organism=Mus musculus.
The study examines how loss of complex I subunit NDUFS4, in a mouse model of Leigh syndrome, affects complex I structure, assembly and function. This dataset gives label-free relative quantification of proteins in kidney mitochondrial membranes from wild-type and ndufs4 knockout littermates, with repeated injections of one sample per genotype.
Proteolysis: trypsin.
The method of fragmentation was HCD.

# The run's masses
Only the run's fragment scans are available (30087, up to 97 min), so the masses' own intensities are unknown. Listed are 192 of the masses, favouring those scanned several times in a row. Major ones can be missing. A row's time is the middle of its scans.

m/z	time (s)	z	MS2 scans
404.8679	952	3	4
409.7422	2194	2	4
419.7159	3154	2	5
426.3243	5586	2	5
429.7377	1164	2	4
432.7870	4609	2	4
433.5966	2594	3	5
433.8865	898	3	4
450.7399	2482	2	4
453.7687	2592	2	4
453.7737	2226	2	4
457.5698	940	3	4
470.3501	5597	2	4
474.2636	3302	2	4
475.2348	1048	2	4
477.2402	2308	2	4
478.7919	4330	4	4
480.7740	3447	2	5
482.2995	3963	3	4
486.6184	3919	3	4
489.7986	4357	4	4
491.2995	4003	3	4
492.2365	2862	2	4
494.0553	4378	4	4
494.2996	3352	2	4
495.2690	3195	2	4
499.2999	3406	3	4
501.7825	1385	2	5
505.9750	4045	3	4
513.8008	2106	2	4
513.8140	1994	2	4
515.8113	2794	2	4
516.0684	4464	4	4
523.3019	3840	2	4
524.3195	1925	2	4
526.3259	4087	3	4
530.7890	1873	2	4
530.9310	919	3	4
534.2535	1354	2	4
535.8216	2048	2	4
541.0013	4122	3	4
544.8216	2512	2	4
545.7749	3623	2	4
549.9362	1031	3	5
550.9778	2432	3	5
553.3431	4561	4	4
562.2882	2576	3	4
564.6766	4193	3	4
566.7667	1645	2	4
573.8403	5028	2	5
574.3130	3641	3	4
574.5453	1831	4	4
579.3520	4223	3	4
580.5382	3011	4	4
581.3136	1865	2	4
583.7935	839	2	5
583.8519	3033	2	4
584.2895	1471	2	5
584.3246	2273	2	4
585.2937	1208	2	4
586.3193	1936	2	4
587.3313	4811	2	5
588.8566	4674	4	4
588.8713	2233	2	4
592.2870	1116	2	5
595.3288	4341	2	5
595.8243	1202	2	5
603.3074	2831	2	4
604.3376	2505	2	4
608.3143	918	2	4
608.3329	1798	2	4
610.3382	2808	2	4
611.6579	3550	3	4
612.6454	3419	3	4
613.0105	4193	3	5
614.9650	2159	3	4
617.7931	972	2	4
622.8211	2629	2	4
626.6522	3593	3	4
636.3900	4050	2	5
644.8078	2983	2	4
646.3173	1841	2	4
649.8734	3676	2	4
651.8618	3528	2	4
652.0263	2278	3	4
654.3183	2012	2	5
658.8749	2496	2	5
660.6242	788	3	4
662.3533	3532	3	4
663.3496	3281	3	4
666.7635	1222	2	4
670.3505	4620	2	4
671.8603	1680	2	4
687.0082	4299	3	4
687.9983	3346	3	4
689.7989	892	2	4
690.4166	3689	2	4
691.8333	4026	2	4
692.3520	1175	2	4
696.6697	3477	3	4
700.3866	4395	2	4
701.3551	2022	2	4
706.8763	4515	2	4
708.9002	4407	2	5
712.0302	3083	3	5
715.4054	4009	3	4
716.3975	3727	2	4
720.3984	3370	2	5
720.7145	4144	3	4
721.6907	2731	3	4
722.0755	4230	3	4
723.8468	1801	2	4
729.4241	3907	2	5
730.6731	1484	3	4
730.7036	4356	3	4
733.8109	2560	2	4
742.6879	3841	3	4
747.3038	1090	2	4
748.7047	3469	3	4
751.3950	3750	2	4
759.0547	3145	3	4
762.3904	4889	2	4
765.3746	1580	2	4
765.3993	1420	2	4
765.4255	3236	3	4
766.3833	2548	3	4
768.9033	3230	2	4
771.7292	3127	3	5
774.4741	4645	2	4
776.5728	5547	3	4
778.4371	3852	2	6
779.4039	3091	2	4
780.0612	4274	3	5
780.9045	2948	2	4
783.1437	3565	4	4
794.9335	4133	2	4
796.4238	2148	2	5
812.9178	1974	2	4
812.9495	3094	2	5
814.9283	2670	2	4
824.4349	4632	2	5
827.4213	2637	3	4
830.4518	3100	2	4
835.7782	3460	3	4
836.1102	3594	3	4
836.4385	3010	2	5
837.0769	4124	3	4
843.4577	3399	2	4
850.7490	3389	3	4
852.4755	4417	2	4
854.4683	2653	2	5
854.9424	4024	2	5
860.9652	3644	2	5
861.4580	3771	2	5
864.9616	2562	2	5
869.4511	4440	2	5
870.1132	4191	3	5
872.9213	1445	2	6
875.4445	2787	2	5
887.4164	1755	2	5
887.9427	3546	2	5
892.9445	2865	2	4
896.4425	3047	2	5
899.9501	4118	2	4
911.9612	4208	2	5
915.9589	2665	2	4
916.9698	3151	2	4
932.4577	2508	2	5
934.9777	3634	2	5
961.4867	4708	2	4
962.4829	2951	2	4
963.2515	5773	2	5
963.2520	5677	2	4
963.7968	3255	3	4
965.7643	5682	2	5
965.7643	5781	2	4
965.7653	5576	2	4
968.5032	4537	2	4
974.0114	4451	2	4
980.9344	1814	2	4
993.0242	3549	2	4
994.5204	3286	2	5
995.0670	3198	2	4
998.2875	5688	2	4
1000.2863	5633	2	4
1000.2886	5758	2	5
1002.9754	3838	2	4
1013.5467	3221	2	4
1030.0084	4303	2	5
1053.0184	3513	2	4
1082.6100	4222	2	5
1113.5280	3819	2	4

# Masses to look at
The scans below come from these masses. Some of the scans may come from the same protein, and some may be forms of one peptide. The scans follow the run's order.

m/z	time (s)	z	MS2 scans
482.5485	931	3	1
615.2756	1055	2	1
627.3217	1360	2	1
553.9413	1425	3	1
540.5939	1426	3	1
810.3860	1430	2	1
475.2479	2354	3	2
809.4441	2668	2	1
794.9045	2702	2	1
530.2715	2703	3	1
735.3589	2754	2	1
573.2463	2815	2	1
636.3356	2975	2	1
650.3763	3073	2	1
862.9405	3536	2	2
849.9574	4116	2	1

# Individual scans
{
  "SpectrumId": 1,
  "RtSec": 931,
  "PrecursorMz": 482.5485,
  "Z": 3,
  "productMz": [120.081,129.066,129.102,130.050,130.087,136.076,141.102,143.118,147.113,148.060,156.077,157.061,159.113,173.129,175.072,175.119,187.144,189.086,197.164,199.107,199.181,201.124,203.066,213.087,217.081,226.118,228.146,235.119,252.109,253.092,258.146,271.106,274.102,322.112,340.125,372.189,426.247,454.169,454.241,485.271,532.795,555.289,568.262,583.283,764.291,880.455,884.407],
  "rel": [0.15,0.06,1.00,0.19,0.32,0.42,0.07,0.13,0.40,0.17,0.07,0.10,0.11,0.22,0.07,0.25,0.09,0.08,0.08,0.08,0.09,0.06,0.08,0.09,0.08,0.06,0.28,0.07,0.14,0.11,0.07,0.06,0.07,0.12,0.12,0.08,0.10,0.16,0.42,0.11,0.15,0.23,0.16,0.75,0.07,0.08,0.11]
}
Hits:
- RAPEEVSDHNYE: 99%
Source protein: Delta(3,5)-Delta(2,4)-dienoyl-CoA isomerase, mitochondrial (Ech1, O35459)
Peak labels: 130.05: y1-H2O, 136.08: imm Y, 148.06: y1, 228.15: b2, 322.11: int(SDH-H2O), 340.13: int(SDH), 426.25: a4, 454.17: int(SDHN), 454.24: b4, 555.29: a5, 568.26: b10^2, 583.28: b5, 764.29: y6, 884.41: b8

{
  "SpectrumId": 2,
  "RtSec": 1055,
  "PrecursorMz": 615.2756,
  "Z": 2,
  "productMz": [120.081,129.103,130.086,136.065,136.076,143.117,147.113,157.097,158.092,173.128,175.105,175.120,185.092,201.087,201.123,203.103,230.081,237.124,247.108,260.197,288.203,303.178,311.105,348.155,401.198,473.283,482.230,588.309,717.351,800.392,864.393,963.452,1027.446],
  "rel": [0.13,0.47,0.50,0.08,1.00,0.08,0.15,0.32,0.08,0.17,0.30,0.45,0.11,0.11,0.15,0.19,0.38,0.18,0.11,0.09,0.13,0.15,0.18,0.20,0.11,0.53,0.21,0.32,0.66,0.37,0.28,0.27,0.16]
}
Hits:
- TTYM[+15.9949]EDGQIR: 99%
Source protein: Glutamyl aminopeptidase (Enpep, P16406)
Peak labels: 136.08: imm Y, 158.09: y1-NH3, 175.11: a2, 175.12: y1, 185.09: b2-H2O, 203.10: b2, 288.20: y2, 311.11: int(YM[+15.9949]), 348.16: b3-H2O, 473.28: y4, 588.31: y5, 717.35: y6, 800.39: y7-CH4SO, 864.39: y7, 963.45: y8-CH4SO, 1027.45: y8

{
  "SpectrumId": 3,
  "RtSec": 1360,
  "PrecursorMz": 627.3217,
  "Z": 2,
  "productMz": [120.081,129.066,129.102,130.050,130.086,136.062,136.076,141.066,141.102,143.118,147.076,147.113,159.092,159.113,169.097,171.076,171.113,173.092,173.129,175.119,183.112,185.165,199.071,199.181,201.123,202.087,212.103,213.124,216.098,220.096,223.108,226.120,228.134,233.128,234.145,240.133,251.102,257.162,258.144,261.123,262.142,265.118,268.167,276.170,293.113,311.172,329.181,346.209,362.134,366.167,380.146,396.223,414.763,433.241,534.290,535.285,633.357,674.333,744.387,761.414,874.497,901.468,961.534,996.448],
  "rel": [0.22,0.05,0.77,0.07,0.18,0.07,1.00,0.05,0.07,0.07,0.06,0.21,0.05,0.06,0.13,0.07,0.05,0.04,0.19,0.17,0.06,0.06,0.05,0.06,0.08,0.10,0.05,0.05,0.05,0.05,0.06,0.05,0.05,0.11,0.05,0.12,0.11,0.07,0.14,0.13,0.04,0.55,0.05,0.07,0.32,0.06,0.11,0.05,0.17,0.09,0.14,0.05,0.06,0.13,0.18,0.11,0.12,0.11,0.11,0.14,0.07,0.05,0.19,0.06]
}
Hits:
- YESIQVTSAQK: 99%
Source protein: Delta(3,5)-Delta(2,4)-dienoyl-CoA isomerase, mitochondrial (Ech1, O35459)
Peak labels: 129.10: y1-H2O, 130.09: y1-NH3, 136.08: imm Y, 147.11: y1, 173.13: int(SI-CO), 183.11: int(SI-H2O), 201.12: int(SI), 228.13: int(QV), 257.16: y2-H2O, 258.14: y2-NH3, 265.12: a2, 293.11: b2, 329.18: y3-NH3, 346.21: y3, 362.13: b3-H2O, 380.15: b3, 433.24: y4, 534.29: y5, 633.36: y6, 744.39: y7-NH3, 761.41: y7, 874.50: y8, 961.53: y9

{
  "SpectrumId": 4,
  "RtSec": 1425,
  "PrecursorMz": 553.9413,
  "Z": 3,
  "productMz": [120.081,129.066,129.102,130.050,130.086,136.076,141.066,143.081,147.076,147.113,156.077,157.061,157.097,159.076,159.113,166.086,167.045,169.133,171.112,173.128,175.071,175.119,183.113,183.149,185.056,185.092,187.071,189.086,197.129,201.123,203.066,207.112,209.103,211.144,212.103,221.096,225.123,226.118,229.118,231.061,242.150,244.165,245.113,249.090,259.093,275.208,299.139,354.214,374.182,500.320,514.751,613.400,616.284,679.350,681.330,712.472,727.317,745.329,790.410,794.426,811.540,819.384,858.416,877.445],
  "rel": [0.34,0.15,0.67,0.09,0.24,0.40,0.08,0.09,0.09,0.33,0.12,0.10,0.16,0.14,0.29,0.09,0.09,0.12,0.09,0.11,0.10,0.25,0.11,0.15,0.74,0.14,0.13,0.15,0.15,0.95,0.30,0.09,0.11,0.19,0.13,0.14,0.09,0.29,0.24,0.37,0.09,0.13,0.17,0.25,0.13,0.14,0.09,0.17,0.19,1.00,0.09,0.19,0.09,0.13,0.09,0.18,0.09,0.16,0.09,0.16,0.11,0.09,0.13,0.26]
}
Hits:
- DDSSGEEEVVIPQKK: 99%
Source protein: Nucleolin (Ncl, P09405)
Peak labels: 129.10: y1-H2O, 130.09: y1-NH3, 147.11: y1, 203.07: a2, 231.06: b2, 242.15: y4-NH3^2, 275.21: y2, 354.21: int(PQK), 500.32: y4, 613.40: y5, 712.47: y6, 811.54: y7

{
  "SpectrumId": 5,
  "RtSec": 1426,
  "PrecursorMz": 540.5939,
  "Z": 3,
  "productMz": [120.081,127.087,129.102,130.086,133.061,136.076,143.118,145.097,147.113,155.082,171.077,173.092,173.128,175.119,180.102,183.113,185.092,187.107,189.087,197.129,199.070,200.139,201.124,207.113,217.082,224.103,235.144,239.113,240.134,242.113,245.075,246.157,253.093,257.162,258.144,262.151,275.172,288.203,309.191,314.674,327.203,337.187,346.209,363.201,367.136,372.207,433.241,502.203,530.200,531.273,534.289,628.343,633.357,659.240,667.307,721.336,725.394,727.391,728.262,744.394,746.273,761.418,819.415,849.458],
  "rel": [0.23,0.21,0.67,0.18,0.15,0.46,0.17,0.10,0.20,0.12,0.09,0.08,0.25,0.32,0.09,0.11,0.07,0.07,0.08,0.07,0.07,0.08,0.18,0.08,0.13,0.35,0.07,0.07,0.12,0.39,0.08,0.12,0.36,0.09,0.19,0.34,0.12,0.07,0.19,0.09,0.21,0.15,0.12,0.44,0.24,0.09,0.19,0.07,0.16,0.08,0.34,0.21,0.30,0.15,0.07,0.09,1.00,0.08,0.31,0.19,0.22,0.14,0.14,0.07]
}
Against scan 3, this peptide measures about 366.13 Da heavier. The peaks in common include scan 3's y1, y3, y4, y5, y6 and y7. Moved by the same mass: that scan's b2 to 659.24 (b5 here), b3 to 746.27 (b6 here).
Hits:
- DHNYESIQVTSAQK: 99%
Source protein: Delta(3,5)-Delta(2,4)-dienoyl-CoA isomerase, mitochondrial (Ech1, O35459)
Peak labels: 129.10: y1-H2O, 130.09: y1-NH3, 136.08: imm Y, 147.11: y1, 253.09: b2, 257.16: y2-H2O, 258.14: y2-NH3, 275.17: y2, 346.21: y3, 367.14: b3, 372.21: y7-H2O^2, 433.24: y4, 502.20: a4, 530.20: b4, 534.29: y5, 633.36: y6, 659.24: b5, 728.26: b6-H2O, 744.39: y7-NH3, 746.27: b6, 761.42: y7

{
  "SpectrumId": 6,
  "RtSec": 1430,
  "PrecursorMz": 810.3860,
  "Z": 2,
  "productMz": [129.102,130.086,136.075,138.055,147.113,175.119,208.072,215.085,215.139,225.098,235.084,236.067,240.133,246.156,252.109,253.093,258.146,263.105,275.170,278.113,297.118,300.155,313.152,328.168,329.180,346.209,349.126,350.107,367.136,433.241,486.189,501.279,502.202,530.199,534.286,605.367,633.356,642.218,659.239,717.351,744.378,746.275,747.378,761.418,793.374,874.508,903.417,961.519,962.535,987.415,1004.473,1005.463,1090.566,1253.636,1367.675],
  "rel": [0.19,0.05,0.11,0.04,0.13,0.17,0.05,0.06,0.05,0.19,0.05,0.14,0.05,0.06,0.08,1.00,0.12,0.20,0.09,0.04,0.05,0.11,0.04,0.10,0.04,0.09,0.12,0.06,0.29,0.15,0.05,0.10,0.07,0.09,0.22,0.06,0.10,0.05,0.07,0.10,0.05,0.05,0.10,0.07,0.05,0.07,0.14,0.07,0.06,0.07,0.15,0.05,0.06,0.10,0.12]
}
Same neutral mass as scan 5, at another charge and at about the same time. Shared peaks include scan 5's b6, y1, y2, y3, y4, y5, y6 and y7.
Hits:
- DHNYESIQVTSAQK: 99%
Source protein: Delta(3,5)-Delta(2,4)-dienoyl-CoA isomerase, mitochondrial (Ech1, O35459)
Peak labels: 129.10: y1-H2O, 130.09: y1-NH3, 136.08: imm Y, 147.11: y1, 225.10: a2, 235.08: b2-H2O, 252.11: int(HN), 253.09: b2, 258.15: y2-NH3, 275.17: y2, 278.11: int(NY), 329.18: y3-NH3, 346.21: y3, 349.13: b3-H2O, 350.11: b3-NH3, 367.14: b3, 433.24: y4, 502.20: a4, 530.20: b4, 534.29: y5, 633.36: y6, 642.22: b5-NH3, 659.24: b5, 744.38: y7-NH3, 746.28: b6, 761.42: y7, 874.51: y8, 961.52: y9, 987.42: b8, 1090.57: y10, 1253.64: y11, 1367.68: y12

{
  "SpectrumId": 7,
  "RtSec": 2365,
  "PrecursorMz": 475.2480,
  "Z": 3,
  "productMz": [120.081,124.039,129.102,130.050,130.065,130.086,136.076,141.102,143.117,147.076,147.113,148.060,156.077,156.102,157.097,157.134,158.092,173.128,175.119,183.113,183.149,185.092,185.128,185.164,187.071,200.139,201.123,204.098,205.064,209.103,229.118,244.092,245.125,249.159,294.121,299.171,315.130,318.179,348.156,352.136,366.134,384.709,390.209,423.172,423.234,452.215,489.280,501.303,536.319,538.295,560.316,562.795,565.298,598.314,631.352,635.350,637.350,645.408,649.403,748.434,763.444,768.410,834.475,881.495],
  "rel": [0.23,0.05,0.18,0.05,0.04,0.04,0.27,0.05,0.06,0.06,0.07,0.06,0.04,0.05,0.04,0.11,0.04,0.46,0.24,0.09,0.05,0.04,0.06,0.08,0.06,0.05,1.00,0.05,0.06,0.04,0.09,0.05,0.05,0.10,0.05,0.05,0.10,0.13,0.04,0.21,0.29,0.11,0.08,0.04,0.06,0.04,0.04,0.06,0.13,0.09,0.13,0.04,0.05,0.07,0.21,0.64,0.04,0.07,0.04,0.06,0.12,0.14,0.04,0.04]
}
Hits:
- DLADQLHAAVGASR: 99%
Source protein: Electron transfer flavoprotein subunit alpha, mitochondrial (Etfa, Q99LC5)
Peak labels: 158.09: y1-NH3, 175.12: y1, 201.12: a2, 229.12: b2, 245.13: y2-NH3, 299.17: int(AAVG), 315.13: int(ADQ), 384.71: y8^2, 390.21: y4, 489.28: y5, 560.32: y6, 562.80: y11^2, 598.31: y12^2, 631.35: y7, 768.41: y8, 881.50: y9

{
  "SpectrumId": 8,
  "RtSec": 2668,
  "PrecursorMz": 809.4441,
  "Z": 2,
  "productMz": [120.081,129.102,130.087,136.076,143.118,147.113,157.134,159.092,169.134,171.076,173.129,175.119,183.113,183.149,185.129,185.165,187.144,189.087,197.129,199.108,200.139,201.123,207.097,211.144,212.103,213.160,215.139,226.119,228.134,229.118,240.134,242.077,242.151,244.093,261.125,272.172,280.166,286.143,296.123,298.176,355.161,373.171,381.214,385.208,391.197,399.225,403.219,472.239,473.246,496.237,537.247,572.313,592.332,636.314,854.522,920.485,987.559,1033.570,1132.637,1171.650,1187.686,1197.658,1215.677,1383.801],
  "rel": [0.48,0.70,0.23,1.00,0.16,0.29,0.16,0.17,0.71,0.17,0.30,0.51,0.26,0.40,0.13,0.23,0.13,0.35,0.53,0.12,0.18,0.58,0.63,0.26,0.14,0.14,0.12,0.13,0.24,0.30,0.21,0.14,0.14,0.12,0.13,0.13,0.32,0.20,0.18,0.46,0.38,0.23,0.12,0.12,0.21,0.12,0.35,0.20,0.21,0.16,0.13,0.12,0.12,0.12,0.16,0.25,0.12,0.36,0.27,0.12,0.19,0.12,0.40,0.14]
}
Hits:
- IDGSLVIRPYTPVTS: 99%
Source protein: NADH-cytochrome b5 reductase 1 (Cyb5r1, Q9DB73)
Peak labels: 136.08: imm Y, 189.09: y2-H2O, 201.12: a2, 207.10: y2, 229.12: b2, 280.17: int(TPV-H2O), 286.14: b3, 298.18: int(TPV), 355.16: b4-H2O, 373.17: b4, 385.21: y4-H2O, 399.23: int(TPVT), 403.22: y4, 920.49: y8, 1033.57: y9, 1132.64: y10, 1187.69: a11, 1197.66: b11-H2O, 1215.68: b11

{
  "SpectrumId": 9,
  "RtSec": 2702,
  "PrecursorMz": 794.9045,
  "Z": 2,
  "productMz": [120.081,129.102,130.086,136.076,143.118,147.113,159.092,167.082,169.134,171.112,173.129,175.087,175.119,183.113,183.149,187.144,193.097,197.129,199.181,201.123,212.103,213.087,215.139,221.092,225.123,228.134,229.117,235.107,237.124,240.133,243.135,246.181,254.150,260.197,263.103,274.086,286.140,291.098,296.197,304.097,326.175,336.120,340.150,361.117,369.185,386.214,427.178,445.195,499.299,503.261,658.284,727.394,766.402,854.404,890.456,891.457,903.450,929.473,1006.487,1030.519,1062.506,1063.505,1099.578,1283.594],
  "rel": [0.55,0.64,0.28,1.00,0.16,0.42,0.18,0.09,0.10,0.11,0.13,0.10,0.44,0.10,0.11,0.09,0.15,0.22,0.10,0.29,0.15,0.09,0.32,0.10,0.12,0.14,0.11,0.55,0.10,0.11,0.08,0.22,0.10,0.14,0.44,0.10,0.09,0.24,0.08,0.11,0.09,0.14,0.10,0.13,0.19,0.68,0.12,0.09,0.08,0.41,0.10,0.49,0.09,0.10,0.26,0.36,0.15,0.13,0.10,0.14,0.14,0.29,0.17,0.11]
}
Hits:
- DFINPVHYDLEVK: 99%
Source protein: Glutamyl aminopeptidase (Enpep, P16406)
Peak labels: 120.08: imm F, 129.10: y1-H2O, 130.09: y1-NH3, 136.08: imm Y, 147.11: y1, 235.11: a2, 246.18: y2, 263.10: b2, 766.40: y6, 903.45: y7, 1099.58: y9

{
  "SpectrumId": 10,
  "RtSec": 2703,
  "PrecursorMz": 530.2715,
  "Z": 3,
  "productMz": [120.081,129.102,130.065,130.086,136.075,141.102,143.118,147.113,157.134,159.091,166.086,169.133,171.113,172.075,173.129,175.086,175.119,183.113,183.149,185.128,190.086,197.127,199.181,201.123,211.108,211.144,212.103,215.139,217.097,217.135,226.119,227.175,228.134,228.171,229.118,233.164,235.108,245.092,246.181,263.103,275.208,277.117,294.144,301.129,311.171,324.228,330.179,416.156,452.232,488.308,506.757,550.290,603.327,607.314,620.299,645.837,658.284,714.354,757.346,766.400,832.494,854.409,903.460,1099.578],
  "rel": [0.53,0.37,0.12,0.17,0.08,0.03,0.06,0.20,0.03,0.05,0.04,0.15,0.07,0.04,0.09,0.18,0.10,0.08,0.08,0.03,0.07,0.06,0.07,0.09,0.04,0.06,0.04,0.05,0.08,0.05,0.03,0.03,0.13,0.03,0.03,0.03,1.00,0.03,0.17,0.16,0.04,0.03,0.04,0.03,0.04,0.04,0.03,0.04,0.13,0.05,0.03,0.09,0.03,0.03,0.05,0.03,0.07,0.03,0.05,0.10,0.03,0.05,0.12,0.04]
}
Same neutral mass as scan 9, in a different charge state and at about the same time. Shared peaks include scan 9's b2, y1, y2, y6, y7 and y9.
Hits:
- DFINPVHYDLEVK: 99%
Source protein: Glutamyl aminopeptidase (Enpep, P16406)
Peak labels: 120.08: imm F, 129.10: y1-H2O, 130.09: y1-NH3, 136.08: imm Y, 147.11: y1, 169.13: int(PV-CO), 197.13: int(PV), 201.12: int(DL-CO), 212.10: int(NP), 228.13: int(IN), 228.17: y2-H2O, 229.12: int(DL), 235.11: a2, 245.09: b2-H2O, 246.18: y2, 263.10: b2, 301.13: int(HY), 311.17: int(NPV), 416.16: int(HYD), 452.23: y7^2, 488.31: y4, 550.29: y9^2, 607.31: y10^2, 766.40: y6, 903.46: y7, 1099.58: y9

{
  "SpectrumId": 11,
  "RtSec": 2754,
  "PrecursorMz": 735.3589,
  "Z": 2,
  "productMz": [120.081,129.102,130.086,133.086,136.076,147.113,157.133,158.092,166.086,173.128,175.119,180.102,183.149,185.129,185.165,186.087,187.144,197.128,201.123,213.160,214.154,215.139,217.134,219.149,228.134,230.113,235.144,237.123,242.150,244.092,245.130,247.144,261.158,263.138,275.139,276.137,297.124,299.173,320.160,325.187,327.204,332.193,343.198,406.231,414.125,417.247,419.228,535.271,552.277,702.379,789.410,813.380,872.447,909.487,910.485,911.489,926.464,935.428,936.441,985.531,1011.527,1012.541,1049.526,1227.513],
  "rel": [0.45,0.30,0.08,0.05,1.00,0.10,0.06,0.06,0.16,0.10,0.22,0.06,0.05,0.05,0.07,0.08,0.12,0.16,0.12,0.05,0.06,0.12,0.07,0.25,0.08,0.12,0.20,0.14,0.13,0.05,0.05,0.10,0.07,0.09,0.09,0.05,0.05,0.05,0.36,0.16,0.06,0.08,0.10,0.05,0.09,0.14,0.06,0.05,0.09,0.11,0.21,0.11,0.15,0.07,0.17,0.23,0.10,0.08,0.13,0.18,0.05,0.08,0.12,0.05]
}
Hits:
- VFQDKDAMLNAAF: 60%
- something unlisted: 40%
Source protein: Delta(3,5)-Delta(2,4)-dienoyl-CoA isomerase, mitochondrial (Ech1, O35459), if the peptide is right
Peak labels: 120.08: imm F, 166.09: y1, 219.15: a2, 237.12: y2, 247.14: b2, 935.43: b8

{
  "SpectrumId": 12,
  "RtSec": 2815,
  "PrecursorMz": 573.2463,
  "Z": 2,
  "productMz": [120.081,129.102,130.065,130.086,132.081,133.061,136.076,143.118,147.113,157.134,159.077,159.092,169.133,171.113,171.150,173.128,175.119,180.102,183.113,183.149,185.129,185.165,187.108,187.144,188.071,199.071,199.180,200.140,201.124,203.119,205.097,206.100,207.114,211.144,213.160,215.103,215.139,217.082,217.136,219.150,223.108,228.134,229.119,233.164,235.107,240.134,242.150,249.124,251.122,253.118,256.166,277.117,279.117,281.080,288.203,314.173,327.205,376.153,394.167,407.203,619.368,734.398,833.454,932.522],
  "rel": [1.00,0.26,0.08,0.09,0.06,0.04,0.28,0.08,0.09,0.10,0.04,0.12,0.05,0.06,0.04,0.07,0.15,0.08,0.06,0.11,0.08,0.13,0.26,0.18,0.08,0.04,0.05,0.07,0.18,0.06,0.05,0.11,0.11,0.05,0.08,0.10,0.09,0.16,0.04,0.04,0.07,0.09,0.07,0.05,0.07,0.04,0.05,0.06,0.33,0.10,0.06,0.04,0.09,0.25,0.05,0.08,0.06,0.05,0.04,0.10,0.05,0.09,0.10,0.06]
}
Hits:
- MFTSGIDLM[+15.9949]D: 30%
- something unlisted: 70%
Source protein: Delta(3,5)-Delta(2,4)-dienoyl-CoA isomerase, mitochondrial (Ech1, O35459), if the peptide is right
Peak labels: 120.08: imm F, 217.08: y2-CH4SO, 251.12: a2, 279.12: b2, 281.08: y2, 376.15: y3-H2O, 394.17: y3

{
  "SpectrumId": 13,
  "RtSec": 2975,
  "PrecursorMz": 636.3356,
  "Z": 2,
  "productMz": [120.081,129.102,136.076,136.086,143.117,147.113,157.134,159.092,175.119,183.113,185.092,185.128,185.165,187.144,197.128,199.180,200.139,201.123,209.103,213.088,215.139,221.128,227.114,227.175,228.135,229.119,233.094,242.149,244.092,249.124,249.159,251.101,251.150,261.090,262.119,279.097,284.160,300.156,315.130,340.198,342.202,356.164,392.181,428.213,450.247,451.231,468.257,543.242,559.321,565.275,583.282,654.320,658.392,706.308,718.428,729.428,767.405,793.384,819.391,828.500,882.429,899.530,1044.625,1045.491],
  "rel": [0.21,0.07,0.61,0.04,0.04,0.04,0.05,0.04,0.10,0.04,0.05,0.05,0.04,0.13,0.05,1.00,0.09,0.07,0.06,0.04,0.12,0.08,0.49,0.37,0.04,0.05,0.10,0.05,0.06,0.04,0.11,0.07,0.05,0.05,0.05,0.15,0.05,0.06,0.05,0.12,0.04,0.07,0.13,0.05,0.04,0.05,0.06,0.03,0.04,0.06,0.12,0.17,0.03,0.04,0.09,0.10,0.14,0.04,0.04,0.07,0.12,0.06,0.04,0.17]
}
Hits:
- LLYDLADQLHA: 99%
Source protein: Electron transfer flavoprotein subunit alpha, mitochondrial (Etfa, Q99LC5)
Peak labels: 136.08: imm Y, 157.13: int(LA-CO), 185.13: int(LA), 199.18: a2, 201.12: int(DL-CO), 209.10: y2-H2O, 227.11: y2, 227.18: b2, 229.12: int(DL), 242.15: int(QL), 244.09: int(DQ), 251.10: int(YD-CO), 251.15: int(LH), 279.10: int(YD), 300.16: int(DLA), 315.13: int(ADQ), 340.20: y3, 392.18: int(LYD), 428.21: int(LADQ), 450.25: y4-H2O, 451.23: y4-NH3, 468.26: y4, 565.28: y5-H2O, 583.28: y5, 654.32: y6, 767.41: y7, 882.43: y8, 1045.49: y9

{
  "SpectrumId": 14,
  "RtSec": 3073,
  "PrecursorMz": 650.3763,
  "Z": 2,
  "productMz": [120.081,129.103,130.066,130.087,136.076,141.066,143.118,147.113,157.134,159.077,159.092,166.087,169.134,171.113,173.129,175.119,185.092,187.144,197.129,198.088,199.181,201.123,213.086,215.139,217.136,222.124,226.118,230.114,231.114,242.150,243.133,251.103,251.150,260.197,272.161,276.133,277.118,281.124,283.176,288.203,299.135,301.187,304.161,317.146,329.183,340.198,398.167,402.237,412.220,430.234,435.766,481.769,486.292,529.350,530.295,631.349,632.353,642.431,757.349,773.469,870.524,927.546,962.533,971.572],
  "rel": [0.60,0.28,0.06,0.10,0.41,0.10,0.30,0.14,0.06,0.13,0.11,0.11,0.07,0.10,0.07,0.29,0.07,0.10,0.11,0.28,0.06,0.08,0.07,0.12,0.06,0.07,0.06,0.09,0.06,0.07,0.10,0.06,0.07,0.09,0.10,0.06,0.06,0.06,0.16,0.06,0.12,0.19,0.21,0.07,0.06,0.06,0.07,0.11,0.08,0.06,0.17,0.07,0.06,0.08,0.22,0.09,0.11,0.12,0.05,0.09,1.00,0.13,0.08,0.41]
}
Hits:
- GTGITPMLQLIR: 99%
Source protein: NADH-cytochrome b5 reductase 1 (Cyb5r1, Q9DB73) (or a close relative)
Peak labels: 141.07: b2-H2O, 159.08: b2, 175.12: y1, 198.09: b3-H2O, 272.16: int(TGI), 288.20: y2, 301.19: a4, 329.18: b4, 402.24: a5, 412.22: b5-H2O, 430.23: b5, 435.77: y7^2, 486.29: y8^2, 529.35: y4, 642.43: y5, 773.47: y6, 870.52: y7, 971.57: y8

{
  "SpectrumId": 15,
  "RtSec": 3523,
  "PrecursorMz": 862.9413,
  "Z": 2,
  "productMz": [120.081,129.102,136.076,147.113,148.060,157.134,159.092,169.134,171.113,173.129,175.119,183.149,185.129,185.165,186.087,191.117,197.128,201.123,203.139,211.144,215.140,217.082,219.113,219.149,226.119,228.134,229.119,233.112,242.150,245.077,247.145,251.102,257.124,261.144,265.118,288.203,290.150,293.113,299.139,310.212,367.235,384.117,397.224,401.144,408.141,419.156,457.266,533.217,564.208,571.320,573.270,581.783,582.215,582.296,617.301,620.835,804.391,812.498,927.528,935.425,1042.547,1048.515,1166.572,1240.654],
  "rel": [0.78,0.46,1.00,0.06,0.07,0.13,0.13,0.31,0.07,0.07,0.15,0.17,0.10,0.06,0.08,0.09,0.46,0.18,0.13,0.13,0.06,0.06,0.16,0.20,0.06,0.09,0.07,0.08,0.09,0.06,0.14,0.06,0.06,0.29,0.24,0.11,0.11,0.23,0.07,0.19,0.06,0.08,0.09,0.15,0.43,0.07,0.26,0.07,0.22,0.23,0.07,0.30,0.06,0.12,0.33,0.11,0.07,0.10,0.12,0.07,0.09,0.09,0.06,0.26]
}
Hits:
- VFQDKDAMLNAAFALA: 80%
- something unlisted: 20%
Source protein: Delta(3,5)-Delta(2,4)-dienoyl-CoA isomerase, mitochondrial (Ech1, O35459), if the peptide is right
Peak labels: 120.08: imm F, 185.13: y2-H2O, 203.14: y2, 219.15: a2, 247.15: b2, 257.12: int(NAA), 290.15: int(AAF), 573.27: b10-NH3^2, 581.78: b10^2, 617.30: b11^2, 804.39: b7, 935.43: b8, 1048.52: b9

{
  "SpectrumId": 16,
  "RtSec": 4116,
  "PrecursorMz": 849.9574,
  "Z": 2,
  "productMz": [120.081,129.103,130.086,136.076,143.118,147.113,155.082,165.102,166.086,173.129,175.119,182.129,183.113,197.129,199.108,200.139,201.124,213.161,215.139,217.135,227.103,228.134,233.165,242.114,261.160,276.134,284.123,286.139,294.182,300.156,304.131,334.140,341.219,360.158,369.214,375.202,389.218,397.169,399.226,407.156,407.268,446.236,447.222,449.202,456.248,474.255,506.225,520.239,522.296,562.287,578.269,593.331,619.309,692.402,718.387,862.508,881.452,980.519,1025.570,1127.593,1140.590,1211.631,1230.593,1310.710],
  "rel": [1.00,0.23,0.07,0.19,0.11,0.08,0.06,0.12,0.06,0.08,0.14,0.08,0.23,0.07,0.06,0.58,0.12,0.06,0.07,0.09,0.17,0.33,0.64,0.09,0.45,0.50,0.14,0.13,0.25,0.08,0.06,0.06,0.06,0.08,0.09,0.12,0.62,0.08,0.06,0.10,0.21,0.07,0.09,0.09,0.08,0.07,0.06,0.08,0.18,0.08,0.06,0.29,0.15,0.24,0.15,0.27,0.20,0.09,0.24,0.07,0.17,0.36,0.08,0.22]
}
Hits:
- IFQVADYGIVADLFK: 99%
Source protein: Electron transfer flavoprotein subunit alpha, mitochondrial (Etfa, Q99LC5)
Peak labels: 120.08: imm F, 129.10: y1-H2O, 130.09: y1-NH3, 136.08: imm Y, 147.11: y1, 200.14: int(QV-CO), 213.16: int(IV), 228.13: int(QV), 233.17: a2, 261.16: b2, 276.13: int(FQ), 286.14: int(VAD), 294.18: y2, 300.16: int(ADL), 341.22: int(GIVA), 375.20: int(FQV), 389.22: b3, 399.23: int(IVAD), 407.16: int(ADYG), 407.27: y3, 447.22: int(ADLF), 449.20: int(VADY), 522.30: y4, 562.29: y10-NH3^2, 593.33: y5, 692.40: y6, 862.51: y8, 1025.57: y9, 1140.59: y10, 1211.63: y11, 1310.71: y12

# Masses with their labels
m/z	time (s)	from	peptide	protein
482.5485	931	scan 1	RAPEEVSDHNYE	Ech1
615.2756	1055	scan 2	TTYM[+15.9949]EDGQIR	Enpep
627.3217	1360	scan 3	YESIQVTSAQK	Ech1
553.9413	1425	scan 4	DDSSGEEEVVIPQKK	Ncl
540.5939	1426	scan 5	DHNYESIQVTSAQK	Ech1
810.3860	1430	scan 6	DHNYESIQVTSAQK	Ech1
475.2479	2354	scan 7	DLADQLHAAVGASR	Etfa
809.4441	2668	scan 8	IDGSLVIRPYTPVTS	Cyb5r1
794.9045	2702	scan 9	DFINPVHYDLEVK	Enpep
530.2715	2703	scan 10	DFINPVHYDLEVK	Enpep
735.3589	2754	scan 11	VFQDKDAMLNAAF (uncertain)	Ech1, if the peptide is right
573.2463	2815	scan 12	MFTSGIDLM[+15.9949]D (only a guess)	Ech1, if the peptide is right
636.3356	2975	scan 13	LLYDLADQLHA	Etfa
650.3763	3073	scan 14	GTGITPMLQLIR	Cyb5r1 (or a close relative)
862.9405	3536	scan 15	VFQDKDAMLNAAFALA (uncertain)	Ech1, if the peptide is right
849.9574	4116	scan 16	IFQVADYGIVADLFK	Etfa

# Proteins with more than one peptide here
- Scans 1, 3, 5 and 6: 3 peptides of Delta(3,5)-Delta(2,4)-dienoyl-CoA isomerase, mitochondrial (Ech1, O35459). These scans cover residues 44-64 of its 327 residues. Scans 11, 12 and 15 may belong here too.
- Scans 2, 9 and 10: 2 peptides of Glutamyl aminopeptidase (Enpep, P16406). These scans cover residues 87-99 and 198-207 of its 945 residues.
- Scans 7, 13 and 16: 3 peptides of Electron transfer flavoprotein subunit alpha, mitochondrial (Etfa, Q99LC5). These scans cover residues 233-249 and 307-321 of its 333 residues.
- Scans 8 and 14: 2 peptides of NADH-cytochrome b5 reductase 1 (Cyb5r1, Q9DB73). These scans cover residues 89-103 and 185-196 of its 305 residues. 1 of the peptides could also come from a close relative.